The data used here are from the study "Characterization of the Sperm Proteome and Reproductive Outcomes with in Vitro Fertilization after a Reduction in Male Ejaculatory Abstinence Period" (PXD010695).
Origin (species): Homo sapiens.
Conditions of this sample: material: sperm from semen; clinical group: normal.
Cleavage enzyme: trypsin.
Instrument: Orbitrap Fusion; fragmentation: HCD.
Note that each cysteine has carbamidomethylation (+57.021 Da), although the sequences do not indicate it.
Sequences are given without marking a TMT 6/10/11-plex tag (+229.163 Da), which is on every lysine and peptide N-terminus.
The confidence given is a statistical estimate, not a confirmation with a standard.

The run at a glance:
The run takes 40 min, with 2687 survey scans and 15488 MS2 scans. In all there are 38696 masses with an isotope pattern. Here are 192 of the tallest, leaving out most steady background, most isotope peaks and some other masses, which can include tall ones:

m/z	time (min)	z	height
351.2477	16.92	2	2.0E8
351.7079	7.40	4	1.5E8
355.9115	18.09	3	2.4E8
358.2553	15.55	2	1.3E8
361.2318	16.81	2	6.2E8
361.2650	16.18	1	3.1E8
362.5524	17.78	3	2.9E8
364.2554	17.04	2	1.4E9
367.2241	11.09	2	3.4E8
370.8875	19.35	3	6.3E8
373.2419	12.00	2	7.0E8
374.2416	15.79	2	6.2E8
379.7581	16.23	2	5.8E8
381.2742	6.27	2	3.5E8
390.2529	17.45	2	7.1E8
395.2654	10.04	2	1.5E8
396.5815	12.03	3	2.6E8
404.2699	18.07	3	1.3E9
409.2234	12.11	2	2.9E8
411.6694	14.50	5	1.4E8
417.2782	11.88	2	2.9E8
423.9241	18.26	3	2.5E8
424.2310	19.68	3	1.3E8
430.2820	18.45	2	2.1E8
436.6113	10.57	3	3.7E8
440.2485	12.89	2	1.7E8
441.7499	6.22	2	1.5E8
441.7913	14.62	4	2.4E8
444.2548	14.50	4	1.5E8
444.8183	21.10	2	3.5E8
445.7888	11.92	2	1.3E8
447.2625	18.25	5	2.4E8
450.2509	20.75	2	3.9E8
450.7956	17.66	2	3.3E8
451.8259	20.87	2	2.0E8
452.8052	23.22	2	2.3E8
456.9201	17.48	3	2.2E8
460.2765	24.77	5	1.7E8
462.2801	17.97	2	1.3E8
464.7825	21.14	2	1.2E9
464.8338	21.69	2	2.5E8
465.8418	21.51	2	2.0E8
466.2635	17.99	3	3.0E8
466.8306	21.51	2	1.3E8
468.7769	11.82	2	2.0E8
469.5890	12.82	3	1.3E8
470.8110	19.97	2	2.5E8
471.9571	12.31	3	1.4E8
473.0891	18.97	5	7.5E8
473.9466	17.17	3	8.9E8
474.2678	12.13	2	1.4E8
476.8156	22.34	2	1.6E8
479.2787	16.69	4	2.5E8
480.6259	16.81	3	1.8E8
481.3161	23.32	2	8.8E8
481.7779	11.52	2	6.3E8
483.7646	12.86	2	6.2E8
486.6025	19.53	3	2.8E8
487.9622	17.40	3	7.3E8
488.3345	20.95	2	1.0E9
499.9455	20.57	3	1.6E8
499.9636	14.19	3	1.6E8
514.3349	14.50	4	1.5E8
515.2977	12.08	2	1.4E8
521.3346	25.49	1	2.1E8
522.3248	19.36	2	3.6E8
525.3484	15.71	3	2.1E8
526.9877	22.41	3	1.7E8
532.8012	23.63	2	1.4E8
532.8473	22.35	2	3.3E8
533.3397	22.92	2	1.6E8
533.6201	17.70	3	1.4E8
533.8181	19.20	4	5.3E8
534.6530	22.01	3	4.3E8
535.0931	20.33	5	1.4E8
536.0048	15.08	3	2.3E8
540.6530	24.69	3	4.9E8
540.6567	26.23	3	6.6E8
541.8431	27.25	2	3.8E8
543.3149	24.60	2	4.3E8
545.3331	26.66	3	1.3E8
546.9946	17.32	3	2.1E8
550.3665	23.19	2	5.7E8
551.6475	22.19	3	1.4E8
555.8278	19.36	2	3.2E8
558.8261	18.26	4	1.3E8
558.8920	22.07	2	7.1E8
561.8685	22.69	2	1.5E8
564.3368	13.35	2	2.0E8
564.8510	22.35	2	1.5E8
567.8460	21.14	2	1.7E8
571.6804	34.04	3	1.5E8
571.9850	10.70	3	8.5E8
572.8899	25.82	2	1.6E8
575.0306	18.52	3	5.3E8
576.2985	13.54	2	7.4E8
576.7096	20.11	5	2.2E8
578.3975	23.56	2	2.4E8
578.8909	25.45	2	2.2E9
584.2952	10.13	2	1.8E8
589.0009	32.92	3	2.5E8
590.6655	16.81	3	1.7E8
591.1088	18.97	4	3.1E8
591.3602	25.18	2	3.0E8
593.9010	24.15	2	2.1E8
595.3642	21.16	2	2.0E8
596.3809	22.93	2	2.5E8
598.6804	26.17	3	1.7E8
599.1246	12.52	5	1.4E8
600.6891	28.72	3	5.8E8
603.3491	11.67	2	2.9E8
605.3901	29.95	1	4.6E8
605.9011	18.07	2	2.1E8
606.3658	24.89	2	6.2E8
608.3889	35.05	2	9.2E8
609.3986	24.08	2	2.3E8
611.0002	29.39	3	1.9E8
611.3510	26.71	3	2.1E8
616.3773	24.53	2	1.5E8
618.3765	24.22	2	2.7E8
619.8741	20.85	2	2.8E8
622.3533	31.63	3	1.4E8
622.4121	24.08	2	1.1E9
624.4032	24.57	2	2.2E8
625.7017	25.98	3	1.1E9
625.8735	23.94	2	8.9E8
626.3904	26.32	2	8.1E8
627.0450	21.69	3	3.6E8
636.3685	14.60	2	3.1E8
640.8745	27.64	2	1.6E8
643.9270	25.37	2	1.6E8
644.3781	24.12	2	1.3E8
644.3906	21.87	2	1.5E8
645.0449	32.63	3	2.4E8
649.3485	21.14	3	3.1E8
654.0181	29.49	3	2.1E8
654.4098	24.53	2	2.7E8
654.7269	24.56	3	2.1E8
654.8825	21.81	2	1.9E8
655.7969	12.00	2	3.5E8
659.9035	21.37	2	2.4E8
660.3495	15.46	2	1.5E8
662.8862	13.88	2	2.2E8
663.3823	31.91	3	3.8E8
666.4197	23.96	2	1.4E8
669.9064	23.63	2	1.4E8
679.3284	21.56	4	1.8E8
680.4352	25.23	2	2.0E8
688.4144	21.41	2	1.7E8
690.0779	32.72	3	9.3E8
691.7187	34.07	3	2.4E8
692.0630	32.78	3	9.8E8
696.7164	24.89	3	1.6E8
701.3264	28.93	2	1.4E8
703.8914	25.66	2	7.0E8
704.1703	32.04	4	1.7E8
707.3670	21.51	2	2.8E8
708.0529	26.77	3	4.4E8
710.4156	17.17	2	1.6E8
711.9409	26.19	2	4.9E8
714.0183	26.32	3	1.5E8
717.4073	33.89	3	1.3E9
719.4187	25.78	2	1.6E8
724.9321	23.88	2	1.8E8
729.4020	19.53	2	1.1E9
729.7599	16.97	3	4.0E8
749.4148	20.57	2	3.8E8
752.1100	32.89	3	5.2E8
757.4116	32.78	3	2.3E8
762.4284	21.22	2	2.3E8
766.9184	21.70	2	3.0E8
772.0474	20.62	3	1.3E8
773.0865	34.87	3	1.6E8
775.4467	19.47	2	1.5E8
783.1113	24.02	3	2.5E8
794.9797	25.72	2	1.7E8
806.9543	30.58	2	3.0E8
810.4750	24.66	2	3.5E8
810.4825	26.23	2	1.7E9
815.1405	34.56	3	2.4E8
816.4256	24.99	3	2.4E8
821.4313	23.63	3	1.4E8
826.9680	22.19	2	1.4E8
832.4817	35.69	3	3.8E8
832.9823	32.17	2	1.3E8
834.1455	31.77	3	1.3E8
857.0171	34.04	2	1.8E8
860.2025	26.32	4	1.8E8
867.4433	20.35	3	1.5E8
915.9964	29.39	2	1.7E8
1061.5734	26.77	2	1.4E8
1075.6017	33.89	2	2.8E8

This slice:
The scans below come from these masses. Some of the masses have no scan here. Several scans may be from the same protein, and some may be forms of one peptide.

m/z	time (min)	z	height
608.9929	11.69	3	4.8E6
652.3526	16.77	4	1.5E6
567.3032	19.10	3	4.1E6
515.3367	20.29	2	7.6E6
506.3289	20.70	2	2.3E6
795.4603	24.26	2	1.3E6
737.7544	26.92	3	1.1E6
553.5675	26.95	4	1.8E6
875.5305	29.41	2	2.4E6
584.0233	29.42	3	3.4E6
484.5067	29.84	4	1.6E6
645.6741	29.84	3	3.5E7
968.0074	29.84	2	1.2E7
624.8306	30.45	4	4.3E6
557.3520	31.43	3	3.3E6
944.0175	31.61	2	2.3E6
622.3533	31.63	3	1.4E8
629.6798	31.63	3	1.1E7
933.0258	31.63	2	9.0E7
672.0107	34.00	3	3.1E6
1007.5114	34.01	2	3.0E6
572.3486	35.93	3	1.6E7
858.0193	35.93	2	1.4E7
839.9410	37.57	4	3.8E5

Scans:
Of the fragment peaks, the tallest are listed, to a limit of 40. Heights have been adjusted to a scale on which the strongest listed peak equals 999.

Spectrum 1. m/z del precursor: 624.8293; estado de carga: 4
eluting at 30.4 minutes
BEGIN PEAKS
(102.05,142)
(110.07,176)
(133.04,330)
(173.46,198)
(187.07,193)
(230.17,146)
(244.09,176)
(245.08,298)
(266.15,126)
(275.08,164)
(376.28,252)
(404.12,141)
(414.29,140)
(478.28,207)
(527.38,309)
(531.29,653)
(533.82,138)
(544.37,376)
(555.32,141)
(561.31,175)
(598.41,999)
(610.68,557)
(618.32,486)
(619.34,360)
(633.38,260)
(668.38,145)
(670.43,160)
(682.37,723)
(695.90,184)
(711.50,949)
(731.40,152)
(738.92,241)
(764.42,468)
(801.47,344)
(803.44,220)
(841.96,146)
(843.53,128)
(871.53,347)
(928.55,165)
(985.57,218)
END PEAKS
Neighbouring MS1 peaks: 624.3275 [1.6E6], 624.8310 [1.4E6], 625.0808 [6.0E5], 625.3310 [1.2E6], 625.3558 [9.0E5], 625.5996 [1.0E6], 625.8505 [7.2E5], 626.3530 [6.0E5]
Best hit: IIGVHQEDELLECLSPATSR
Confidence: 0.90
Peak identities: 102.05 = Imm-E; 110.07 = Imm-H; 133.04 = Imm-C(cam); 230.17 = cleaved tag; 266.15 = y5²⁺; 531.29 = y5; 561.31 = b8²⁺; 618.32 = y6; 682.37 = b10²⁺; 731.40 = y7; 738.92 = b11²⁺; 803.44 = b12²⁺

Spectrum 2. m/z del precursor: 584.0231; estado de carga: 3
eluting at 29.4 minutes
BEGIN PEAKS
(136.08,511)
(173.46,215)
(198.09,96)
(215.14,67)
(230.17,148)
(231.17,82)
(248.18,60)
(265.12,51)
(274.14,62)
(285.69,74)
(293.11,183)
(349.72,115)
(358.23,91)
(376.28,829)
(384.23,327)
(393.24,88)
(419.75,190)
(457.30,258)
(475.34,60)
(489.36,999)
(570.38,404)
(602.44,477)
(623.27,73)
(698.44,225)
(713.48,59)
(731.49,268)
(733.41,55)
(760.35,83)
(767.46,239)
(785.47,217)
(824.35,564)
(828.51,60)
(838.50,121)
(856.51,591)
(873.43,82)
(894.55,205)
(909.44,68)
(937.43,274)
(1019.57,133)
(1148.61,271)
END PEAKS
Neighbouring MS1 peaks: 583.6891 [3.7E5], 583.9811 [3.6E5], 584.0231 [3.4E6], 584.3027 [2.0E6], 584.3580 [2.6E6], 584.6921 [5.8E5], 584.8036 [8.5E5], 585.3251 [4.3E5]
Best hit: QVIQSAYEIIK
Confidence: 0.99
Peak identities: 136.08 = Imm-Y; 230.17 = cleaved tag; 265.12 = int(YE-CO); 293.11 = int(YE); 358.23 = b1; 376.28 = y1; 457.30 = b2; 489.36 = y2; 570.38 = b3; 602.44 = y3; 698.44 = b4; 713.48 = y4-H2O; 731.49 = y4; 767.46 = b5-H2O; 785.47 = b5; 828.51 = a6; 838.50 = b6-H2O; 856.51 = b6; 894.55 = y5; 1019.57 = b7; 1148.61 = b8

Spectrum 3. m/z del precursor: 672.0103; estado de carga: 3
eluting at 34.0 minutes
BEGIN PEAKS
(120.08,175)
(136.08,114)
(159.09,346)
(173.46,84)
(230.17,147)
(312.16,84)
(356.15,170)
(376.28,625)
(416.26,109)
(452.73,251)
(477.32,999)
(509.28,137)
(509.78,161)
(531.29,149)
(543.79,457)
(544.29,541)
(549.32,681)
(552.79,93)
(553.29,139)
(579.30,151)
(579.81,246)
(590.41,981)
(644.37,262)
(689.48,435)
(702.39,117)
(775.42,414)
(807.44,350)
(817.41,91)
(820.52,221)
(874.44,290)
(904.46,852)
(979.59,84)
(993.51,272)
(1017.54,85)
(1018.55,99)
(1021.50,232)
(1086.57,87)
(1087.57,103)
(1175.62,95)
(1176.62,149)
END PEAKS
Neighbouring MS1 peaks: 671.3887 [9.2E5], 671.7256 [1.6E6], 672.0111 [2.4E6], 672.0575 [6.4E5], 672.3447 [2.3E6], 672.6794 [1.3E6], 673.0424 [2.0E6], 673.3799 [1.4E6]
Best hit: LTEEN(+0.98)GFWYLDQIR
Confidence: 0.99
Peak identities: 120.08 = Imm-F; 136.08 = Imm-Y; 159.09 = Imm-W; 230.17 = cleaved tag; 416.26 = y3; 531.29 = y4; 644.37 = y5; 702.39 = b4; 807.44 = y6; 817.41 = b5; 874.44 = b6; 993.51 = y7; 1021.50 = b7

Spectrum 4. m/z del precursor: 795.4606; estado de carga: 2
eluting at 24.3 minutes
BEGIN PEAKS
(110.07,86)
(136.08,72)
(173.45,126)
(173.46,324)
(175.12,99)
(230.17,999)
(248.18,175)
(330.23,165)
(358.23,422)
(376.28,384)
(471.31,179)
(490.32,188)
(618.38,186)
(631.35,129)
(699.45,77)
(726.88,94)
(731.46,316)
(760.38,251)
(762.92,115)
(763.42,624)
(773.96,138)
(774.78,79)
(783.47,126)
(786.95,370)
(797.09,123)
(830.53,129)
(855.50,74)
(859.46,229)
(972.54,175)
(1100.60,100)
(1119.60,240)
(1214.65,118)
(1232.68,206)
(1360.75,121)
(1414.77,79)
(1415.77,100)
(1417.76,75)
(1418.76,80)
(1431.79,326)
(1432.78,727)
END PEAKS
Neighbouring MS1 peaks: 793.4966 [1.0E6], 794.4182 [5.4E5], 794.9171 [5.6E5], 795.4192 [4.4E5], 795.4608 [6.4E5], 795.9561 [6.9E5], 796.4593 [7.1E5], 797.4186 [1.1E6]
Best hit: QLCEVLQNK
Confidence: 0.99
Peak identities: 230.17 = cleaved tag; 330.23 = a1; 358.23 = b1; 376.28 = y1; 471.31 = b2; 490.32 = y2; 618.38 = y3; 631.35 = b3; 731.46 = y4; 760.38 = b4; 786.95 = precursor-NH3²⁺; 830.53 = y5; 859.46 = b5; 972.54 = b6; 1100.60 = b7; 1119.60 = y7; 1214.65 = b8; 1232.68 = y8

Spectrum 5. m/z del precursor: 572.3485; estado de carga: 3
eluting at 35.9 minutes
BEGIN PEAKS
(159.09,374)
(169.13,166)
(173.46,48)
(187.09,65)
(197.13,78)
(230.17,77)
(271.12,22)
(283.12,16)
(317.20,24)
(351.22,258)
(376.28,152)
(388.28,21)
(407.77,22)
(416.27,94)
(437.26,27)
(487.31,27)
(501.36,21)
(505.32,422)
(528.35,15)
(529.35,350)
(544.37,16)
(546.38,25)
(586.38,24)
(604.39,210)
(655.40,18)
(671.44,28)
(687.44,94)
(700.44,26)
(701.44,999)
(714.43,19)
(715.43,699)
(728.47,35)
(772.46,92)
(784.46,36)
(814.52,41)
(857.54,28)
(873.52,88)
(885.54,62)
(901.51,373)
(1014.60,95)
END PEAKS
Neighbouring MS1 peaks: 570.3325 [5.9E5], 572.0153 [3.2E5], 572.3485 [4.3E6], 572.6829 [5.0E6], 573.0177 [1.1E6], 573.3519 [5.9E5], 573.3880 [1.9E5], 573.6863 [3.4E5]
Best hit: SVLWWLPVEK
Confidence: 0.99
Peak identities: 159.09 = Imm-W; 169.13 = int(PV-CO); 197.13 = int(PV); 230.17 = cleaved tag; 317.20 = b1; 351.22 = y4²⁺; 376.28 = y1; 388.28 = a2; 407.77 = y5²⁺; 416.27 = b2; 487.31 = y2-H2O; 501.36 = a3; 505.32 = y2; 529.35 = b3; 586.38 = y3-H2O; 604.39 = y3; 687.44 = a4; 701.44 = y4; 715.43 = b4; 814.52 = y5; 873.52 = a5; 901.51 = b5; 1014.60 = b6

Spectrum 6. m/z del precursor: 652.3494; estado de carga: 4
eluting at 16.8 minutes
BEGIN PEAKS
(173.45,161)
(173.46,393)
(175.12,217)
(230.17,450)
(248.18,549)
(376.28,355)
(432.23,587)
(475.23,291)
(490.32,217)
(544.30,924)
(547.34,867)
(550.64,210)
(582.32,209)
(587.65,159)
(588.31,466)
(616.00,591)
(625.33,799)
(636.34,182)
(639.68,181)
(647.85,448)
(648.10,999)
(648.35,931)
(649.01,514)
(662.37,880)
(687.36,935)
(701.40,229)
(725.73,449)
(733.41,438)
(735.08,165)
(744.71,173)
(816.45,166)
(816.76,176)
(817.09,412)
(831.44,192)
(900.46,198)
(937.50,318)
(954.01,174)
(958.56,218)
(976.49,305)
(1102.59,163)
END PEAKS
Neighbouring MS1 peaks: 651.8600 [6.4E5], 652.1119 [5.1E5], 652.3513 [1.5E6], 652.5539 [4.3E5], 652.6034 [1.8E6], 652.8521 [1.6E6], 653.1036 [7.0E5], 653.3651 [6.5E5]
Best hit: SN(+0.98)GTKRPAMLDNEADGNK
Confidence: 0.80
Other possibilities: something unlisted (0.20)
Peak identities: 230.17 = cleaved tag; 376.28 = y1; 432.23 = b2; 490.32 = y2; 544.30 = b11³⁺; 547.34 = y3; 582.32 = b12³⁺; 625.33 = b13³⁺; 647.85 = precursor-H2O⁴⁺; 648.10 = precursor-NH3⁴⁺; 648.35 = precursor-NH3⁴⁺ 13C; 649.01 = b14³⁺; 662.37 = y4; 687.36 = b15³⁺; 725.73 = y16³⁺; 733.41 = y5; 937.50 = b13²⁺; 976.49 = y7

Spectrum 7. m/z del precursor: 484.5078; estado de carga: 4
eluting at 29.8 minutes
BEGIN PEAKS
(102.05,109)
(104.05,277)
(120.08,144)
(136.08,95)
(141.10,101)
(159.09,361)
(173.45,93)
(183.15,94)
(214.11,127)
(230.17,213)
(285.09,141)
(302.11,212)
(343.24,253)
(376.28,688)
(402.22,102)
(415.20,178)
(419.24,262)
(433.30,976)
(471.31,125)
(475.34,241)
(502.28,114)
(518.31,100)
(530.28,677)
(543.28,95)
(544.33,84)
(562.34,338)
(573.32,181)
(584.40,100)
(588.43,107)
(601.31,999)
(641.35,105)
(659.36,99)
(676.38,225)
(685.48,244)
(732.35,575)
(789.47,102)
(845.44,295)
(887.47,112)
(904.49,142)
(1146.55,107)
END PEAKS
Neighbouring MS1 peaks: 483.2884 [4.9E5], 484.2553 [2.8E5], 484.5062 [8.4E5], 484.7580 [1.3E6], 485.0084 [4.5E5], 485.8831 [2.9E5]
Best hit: DGQAMLWDLNEGK
Confidence: 0.99
Peak identities: 102.05 = Imm-E; 104.05 = Imm-M; 159.09 = Imm-W; 230.17 = cleaved tag; 302.11 = int(WD); 376.28 = y1; 402.22 = b2; 415.20 = int(LWD); 433.30 = y2; 502.28 = a3; 530.28 = b3; 544.33 = y3-H2O; 562.34 = y3; 573.32 = a4; 601.31 = b4; 659.36 = y4-NH3; 676.38 = y4; 732.35 = b5; 789.47 = y5; 845.44 = b6; 887.47 = y6-NH3; 904.49 = y6; 1146.55 = b8

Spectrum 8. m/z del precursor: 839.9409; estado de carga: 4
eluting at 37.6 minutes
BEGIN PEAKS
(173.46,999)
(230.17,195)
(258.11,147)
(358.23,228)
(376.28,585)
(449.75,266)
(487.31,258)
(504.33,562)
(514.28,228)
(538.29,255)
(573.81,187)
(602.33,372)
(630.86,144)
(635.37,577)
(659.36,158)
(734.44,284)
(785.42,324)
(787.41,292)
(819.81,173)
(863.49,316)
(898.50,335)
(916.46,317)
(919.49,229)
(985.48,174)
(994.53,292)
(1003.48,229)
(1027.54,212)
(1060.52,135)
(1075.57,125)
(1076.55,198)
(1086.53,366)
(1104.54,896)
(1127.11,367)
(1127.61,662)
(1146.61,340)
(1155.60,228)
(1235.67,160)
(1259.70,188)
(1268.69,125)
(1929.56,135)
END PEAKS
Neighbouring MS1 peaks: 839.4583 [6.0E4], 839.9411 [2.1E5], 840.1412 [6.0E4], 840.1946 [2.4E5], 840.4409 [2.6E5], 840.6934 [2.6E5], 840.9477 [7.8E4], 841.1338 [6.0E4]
Best hit: SVADGQESTPPTPAPTSGIVGALMEVMQK
Confidence: 0.99
Peak identities: 230.17 = cleaved tag; 258.11 = int(QE); 376.28 = y1; 487.31 = b3; 504.33 = y2; 602.33 = b4; 635.37 = y3; 659.36 = b5; 734.44 = y4; 787.41 = b6; 863.49 = y5; 916.46 = b7; 985.48 = b8-H2O; 994.53 = y6; 1003.48 = b8; 1076.55 = a9; 1086.53 = b9-H2O; 1104.54 = b9; 1127.11 = y20²⁺; 1127.61 = y20²⁺ 13C; 1235.67 = y9

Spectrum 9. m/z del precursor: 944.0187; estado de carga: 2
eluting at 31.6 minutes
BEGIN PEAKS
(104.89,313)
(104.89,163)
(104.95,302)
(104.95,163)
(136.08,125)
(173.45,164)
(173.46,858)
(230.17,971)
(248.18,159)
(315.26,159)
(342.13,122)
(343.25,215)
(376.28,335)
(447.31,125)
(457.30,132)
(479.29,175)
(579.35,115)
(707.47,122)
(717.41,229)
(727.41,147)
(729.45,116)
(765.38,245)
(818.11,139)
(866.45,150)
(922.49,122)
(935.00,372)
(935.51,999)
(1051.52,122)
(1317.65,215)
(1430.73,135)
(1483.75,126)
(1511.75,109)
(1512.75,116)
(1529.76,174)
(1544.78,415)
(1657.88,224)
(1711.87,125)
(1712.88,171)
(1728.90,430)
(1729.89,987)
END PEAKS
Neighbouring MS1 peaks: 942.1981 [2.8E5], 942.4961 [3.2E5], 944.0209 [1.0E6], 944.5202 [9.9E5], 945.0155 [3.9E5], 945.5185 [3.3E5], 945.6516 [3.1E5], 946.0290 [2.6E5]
Best hit: INLNSEEEALFK + a sodium ion in place of a proton (+21.982 Da) (site open)
Confidence: 0.90
Peak identities: 230.17 = cleaved tag; 315.26 = a1; 343.25 = b1; 376.28 = y1; 457.30 = b2; 707.47 = y4; 922.49 = b6; 935.00 = precursor-H2O²⁺; 935.51 = precursor-NH3²⁺; 1051.52 = b7; 1317.65 = y9; 1430.73 = y10; 1483.75 = a11; 1511.75 = b11; 1512.75 = b11 13C; 1544.78 = y11

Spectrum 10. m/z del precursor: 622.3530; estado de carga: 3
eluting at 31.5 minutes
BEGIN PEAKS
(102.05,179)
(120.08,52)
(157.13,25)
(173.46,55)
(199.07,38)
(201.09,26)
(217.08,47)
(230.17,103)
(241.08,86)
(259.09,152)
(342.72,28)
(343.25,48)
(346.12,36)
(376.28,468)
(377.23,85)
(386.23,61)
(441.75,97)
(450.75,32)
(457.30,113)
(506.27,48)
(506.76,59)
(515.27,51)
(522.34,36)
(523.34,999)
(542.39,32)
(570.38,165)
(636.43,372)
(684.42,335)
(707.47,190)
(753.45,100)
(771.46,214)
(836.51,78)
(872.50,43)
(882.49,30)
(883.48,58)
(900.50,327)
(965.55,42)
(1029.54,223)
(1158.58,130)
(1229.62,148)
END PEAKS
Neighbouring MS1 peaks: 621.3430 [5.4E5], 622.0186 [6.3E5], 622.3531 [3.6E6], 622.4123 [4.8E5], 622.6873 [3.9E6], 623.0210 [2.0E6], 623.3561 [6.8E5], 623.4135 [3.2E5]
Against scan 9, the neutral mass is about 21.99 Da lighter. The peaks in common include scan 9's b1, b2, y1 and y4. Moved by the same mass: that scan's b6 to 900.50, b7 to 1029.54.
Best hit: INLNSEEEALFK
Confidence: 0.99
Peak identities: 102.05 = Imm-E; 120.08 = Imm-F; 199.07 = int(SE-H2O); 201.09 = int(EA); 217.08 = int(SE); 230.17 = cleaved tag; 241.08 = int(EE-H2O); 259.09 = int(EE); 343.25 = b1; 346.12 = int(SEE); 376.28 = y1; 457.30 = b2; 523.34 = y2; 542.39 = a3; 570.38 = b3; 636.43 = y3; 684.42 = b4; 707.47 = y4; 753.45 = b5-H2O; 771.46 = b5; 836.51 = y5; 872.50 = a6; 882.49 = b6-H2O; 883.48 = b6-NH3; 900.50 = b6; 965.55 = y6; 1029.54 = b7; 1158.58 = b8; 1229.62 = b9

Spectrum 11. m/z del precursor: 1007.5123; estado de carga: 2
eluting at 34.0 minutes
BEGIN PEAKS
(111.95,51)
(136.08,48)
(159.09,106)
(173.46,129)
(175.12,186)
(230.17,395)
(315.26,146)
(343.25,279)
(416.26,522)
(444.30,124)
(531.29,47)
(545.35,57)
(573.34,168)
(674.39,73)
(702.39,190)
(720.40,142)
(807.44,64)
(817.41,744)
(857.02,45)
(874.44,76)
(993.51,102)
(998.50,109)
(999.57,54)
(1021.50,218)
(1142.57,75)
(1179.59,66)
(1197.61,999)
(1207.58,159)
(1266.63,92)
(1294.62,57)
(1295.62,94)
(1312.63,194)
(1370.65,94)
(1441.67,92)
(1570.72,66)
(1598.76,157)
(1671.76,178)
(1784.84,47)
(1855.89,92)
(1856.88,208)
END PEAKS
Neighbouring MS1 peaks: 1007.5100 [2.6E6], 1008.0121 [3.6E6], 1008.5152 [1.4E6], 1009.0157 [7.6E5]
The same neutral mass as scan 3, in a different charge state and at about the same time. Recurring here: that scan's b4, b5, b6, b7, y3, y4, y6 and y7.
Best hit: LTEEN(+0.98)GFWYLDQIR
Confidence: 0.99
Peak identities: 136.08 = Imm-Y; 159.09 = Imm-W; 175.12 = y1; 230.17 = cleaved tag; 315.26 = a1; 343.25 = b1; 416.26 = y3; 444.30 = b2; 531.29 = y4; 545.35 = a3; 573.34 = b3; 674.39 = a4; 702.39 = b4; 807.44 = y6; 817.41 = b5; 874.44 = b6; 993.51 = y7; 998.50 = precursor-H2O²⁺; 1021.50 = b7; 1179.59 = y9-H2O; 1197.61 = y9; 1207.58 = b8; 1294.62 = y10-H2O; 1312.63 = y10; 1370.65 = b9; 1441.67 = y11; 1570.72 = y12; 1598.76 = b11; 1671.76 = y13

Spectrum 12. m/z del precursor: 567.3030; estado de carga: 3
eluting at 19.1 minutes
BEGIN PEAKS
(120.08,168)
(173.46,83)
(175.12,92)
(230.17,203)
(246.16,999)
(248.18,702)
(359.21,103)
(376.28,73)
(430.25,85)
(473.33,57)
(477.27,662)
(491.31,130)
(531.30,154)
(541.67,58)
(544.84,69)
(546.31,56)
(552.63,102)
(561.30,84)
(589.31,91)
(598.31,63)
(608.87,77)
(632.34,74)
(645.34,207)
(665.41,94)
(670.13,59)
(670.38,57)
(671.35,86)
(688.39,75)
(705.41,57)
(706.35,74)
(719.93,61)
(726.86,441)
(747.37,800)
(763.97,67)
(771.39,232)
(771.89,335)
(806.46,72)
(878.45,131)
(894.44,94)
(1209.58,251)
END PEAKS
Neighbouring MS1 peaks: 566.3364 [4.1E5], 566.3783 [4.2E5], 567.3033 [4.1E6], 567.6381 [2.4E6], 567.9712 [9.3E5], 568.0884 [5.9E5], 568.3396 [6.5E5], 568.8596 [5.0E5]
Best hit: not identified

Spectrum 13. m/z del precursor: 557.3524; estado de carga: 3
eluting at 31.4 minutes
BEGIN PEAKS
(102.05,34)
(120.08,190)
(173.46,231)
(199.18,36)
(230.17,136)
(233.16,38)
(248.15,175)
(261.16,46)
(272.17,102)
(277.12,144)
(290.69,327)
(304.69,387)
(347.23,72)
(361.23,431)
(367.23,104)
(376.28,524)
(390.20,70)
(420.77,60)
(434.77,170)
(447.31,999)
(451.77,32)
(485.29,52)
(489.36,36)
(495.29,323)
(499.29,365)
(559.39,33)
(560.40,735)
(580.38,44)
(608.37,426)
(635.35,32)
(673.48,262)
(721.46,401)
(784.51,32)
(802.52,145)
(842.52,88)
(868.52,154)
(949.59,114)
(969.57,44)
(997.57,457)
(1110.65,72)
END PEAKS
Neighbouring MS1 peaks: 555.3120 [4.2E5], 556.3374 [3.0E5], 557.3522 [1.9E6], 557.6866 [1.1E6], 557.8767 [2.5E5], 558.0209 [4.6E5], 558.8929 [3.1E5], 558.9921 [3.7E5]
Best hit: HQILFEILAK
Confidence: 0.99
Peak identities: 102.05 = Imm-E; 120.08 = Imm-F; 230.17 = cleaved tag; 233.16 = int(LF-CO); 248.15 = b2²⁺; 261.16 = int(LF); 277.12 = int(FE); 304.69 = b3²⁺; 361.23 = b4²⁺; 367.23 = b1; 376.28 = y1; 390.20 = int(LFE); 434.77 = b5²⁺; 447.31 = y2; 495.29 = b2; 499.29 = b6²⁺; 560.40 = y3; 580.38 = a3; 608.37 = b3; 673.48 = y4; 721.46 = b4; 784.51 = y5-H2O; 802.52 = y5; 868.52 = b5; 949.59 = y6; 969.57 = a6; 997.57 = b6; 1110.65 = b7

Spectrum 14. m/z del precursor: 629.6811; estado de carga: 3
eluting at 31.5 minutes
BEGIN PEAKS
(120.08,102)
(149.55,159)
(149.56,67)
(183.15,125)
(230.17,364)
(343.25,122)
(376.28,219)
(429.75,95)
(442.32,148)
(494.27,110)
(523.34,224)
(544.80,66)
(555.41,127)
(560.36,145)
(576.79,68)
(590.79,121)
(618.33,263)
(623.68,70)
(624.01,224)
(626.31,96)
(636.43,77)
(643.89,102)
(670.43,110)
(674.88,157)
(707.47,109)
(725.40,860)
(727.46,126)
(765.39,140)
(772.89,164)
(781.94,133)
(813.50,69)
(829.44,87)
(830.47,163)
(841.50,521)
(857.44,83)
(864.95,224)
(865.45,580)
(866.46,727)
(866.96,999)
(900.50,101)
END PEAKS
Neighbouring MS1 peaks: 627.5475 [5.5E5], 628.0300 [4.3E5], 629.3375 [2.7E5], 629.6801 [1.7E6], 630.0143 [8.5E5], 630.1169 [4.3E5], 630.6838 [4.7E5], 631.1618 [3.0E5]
The same neutral mass as scan 9, in a different charge state and at about the same time. A modification may sit on another residue here, which would move the fragments between the two sites. The peaks in common include that scan's b1, y1 and y4.
Best hit: INLNSEEEALFK with a sodium ion in place of a proton (+21.982 Da); the site is not settled
Confidence: 0.90
Peak identities: 120.08 = Imm-F; 230.17 = cleaved tag; 343.25 = b1; 376.28 = y1; 429.75 = y5²⁺; 494.27 = y6²⁺; 523.34 = y2; 623.68 = precursor-H2O³⁺; 624.01 = precursor-NH3³⁺; 636.43 = y3; 707.47 = y4; 772.89 = y11²⁺; 900.50 = b6

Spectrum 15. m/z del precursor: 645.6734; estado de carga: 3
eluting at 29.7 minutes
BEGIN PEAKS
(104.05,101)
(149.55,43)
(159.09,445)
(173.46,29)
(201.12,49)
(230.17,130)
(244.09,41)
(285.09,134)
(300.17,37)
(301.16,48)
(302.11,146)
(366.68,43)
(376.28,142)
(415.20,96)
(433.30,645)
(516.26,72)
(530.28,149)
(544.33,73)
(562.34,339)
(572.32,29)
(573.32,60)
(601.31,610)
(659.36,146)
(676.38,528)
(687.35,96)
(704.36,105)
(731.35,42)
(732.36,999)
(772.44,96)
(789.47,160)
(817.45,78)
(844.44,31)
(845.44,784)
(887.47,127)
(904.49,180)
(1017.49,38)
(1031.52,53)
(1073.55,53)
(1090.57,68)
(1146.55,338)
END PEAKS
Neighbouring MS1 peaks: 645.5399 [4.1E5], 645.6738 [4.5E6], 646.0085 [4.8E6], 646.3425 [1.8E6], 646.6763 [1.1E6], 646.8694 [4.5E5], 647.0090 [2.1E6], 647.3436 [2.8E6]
Same neutral mass as scan 7, in a different charge state and at about the same time. The peaks in common include that scan's b6, b8, y1, y2, y3, y4, y5 and y6.
Best hit: DGQAMLWDLNEGK
Confidence: 0.99
Peak identities: 104.05 = Imm-M; 159.09 = Imm-W; 230.17 = cleaved tag; 244.09 = int(NE); 300.17 = int(LW); 302.11 = int(WD); 376.28 = y1; 415.20 = int(LWD); 433.30 = y2; 530.28 = b3; 544.33 = y3-H2O; 562.34 = y3; 573.32 = a4; 601.31 = b4; 659.36 = y4-NH3; 676.38 = y4; 704.36 = a5; 732.36 = b5; 772.44 = y5-NH3; 789.47 = y5; 817.45 = a6; 845.44 = b6; 887.47 = y6-NH3; 904.49 = y6; 1031.52 = b7; 1073.55 = y7-NH3; 1090.57 = y7; 1146.55 = b8

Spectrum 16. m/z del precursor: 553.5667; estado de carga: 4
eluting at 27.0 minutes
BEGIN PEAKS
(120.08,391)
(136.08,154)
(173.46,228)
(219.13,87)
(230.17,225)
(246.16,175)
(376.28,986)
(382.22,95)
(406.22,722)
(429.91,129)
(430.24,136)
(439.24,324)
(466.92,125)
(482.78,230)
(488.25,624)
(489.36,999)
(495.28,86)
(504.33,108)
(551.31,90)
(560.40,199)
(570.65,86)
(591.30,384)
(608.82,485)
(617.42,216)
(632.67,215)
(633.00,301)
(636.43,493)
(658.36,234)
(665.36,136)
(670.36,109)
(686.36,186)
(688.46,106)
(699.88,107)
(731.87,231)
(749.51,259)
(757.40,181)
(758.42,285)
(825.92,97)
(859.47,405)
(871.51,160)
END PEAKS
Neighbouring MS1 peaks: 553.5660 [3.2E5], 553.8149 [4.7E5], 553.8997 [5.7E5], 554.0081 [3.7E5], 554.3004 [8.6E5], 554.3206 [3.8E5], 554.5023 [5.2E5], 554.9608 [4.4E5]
Best hit: FDKDHDVM(+15.99)LFLK
Confidence: 0.99
Peak identities: 120.08 = Imm-F; 230.17 = cleaved tag; 376.28 = y1; 406.22 = b6³⁺; 439.24 = b7³⁺; 482.78 = b4²⁺; 488.25 = b8³⁺; 489.36 = y2; 551.31 = b5²⁺; 608.82 = b6²⁺; 636.43 = y3; 658.36 = b7²⁺; 731.87 = b8²⁺; 749.51 = y4

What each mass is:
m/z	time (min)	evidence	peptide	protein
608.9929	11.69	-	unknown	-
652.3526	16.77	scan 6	SN(+0.98)GTKRPAMLDNEADGNK (uncertain)	USP7, if the peptide is right
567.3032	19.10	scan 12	unknown	-
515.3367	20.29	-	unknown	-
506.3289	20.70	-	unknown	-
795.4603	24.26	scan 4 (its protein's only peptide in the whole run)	QLCEVLQNK	PARP9 (rests on one peptide)
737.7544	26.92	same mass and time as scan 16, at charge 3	FDKDHDVM(+15.99)LFLK	USP7
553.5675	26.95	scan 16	FDKDHDVM(+15.99)LFLK	USP7
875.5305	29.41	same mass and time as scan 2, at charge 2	QVIQSAYEIIK	LDHC
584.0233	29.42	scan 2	QVIQSAYEIIK	LDHC
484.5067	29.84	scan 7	DGQAMLWDLNEGK	RACK1
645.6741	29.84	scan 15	DGQAMLWDLNEGK	RACK1
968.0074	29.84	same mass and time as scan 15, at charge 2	DGQAMLWDLNEGK	RACK1
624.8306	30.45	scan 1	IIGVHQEDELLECLSPATSR	USP7
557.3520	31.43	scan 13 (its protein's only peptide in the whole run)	HQILFEILAK	ANO7 (rests on one peptide)
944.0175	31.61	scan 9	INLNSEEEALFK and a sodium ion in place of a proton (+21.982 Da), position not fixed by the fragments	LDHC
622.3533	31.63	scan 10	INLNSEEEALFK	LDHC
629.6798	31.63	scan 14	INLNSEEEALFK with a sodium ion in place of a proton (+21.982 Da); the site is not settled	LDHC
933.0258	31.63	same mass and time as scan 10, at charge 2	INLNSEEEALFK	LDHC
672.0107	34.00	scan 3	LTEEN(+0.98)GFWYLDQIR	NAT1
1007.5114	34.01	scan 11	LTEEN(+0.98)GFWYLDQIR	NAT1
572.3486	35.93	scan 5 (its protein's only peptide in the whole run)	SVLWWLPVEK	SUMF2 (rests on one peptide)
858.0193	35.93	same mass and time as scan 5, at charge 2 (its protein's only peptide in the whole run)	SVLWWLPVEK	SUMF2 (rests on one peptide)
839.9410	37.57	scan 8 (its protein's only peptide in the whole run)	SVADGQESTPPTPAPTSGIVGALMEVMQK	WASL (rests on one peptide)

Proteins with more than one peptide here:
- Scans 1 and 16: 2 peptides of Ubiquitin carboxyl-terminal hydrolase 7 (USP7, Q93009). These scans cover residues 679-690 and 949-968 of its 1102 residues. Scan 6 may belong here too.
- Scans 2, 9, 10 and 14: 2 peptides of L-lactate dehydrogenase C chain (LDHC, P07864). These scans cover residues 233-243 and 306-317 of its 332 residues.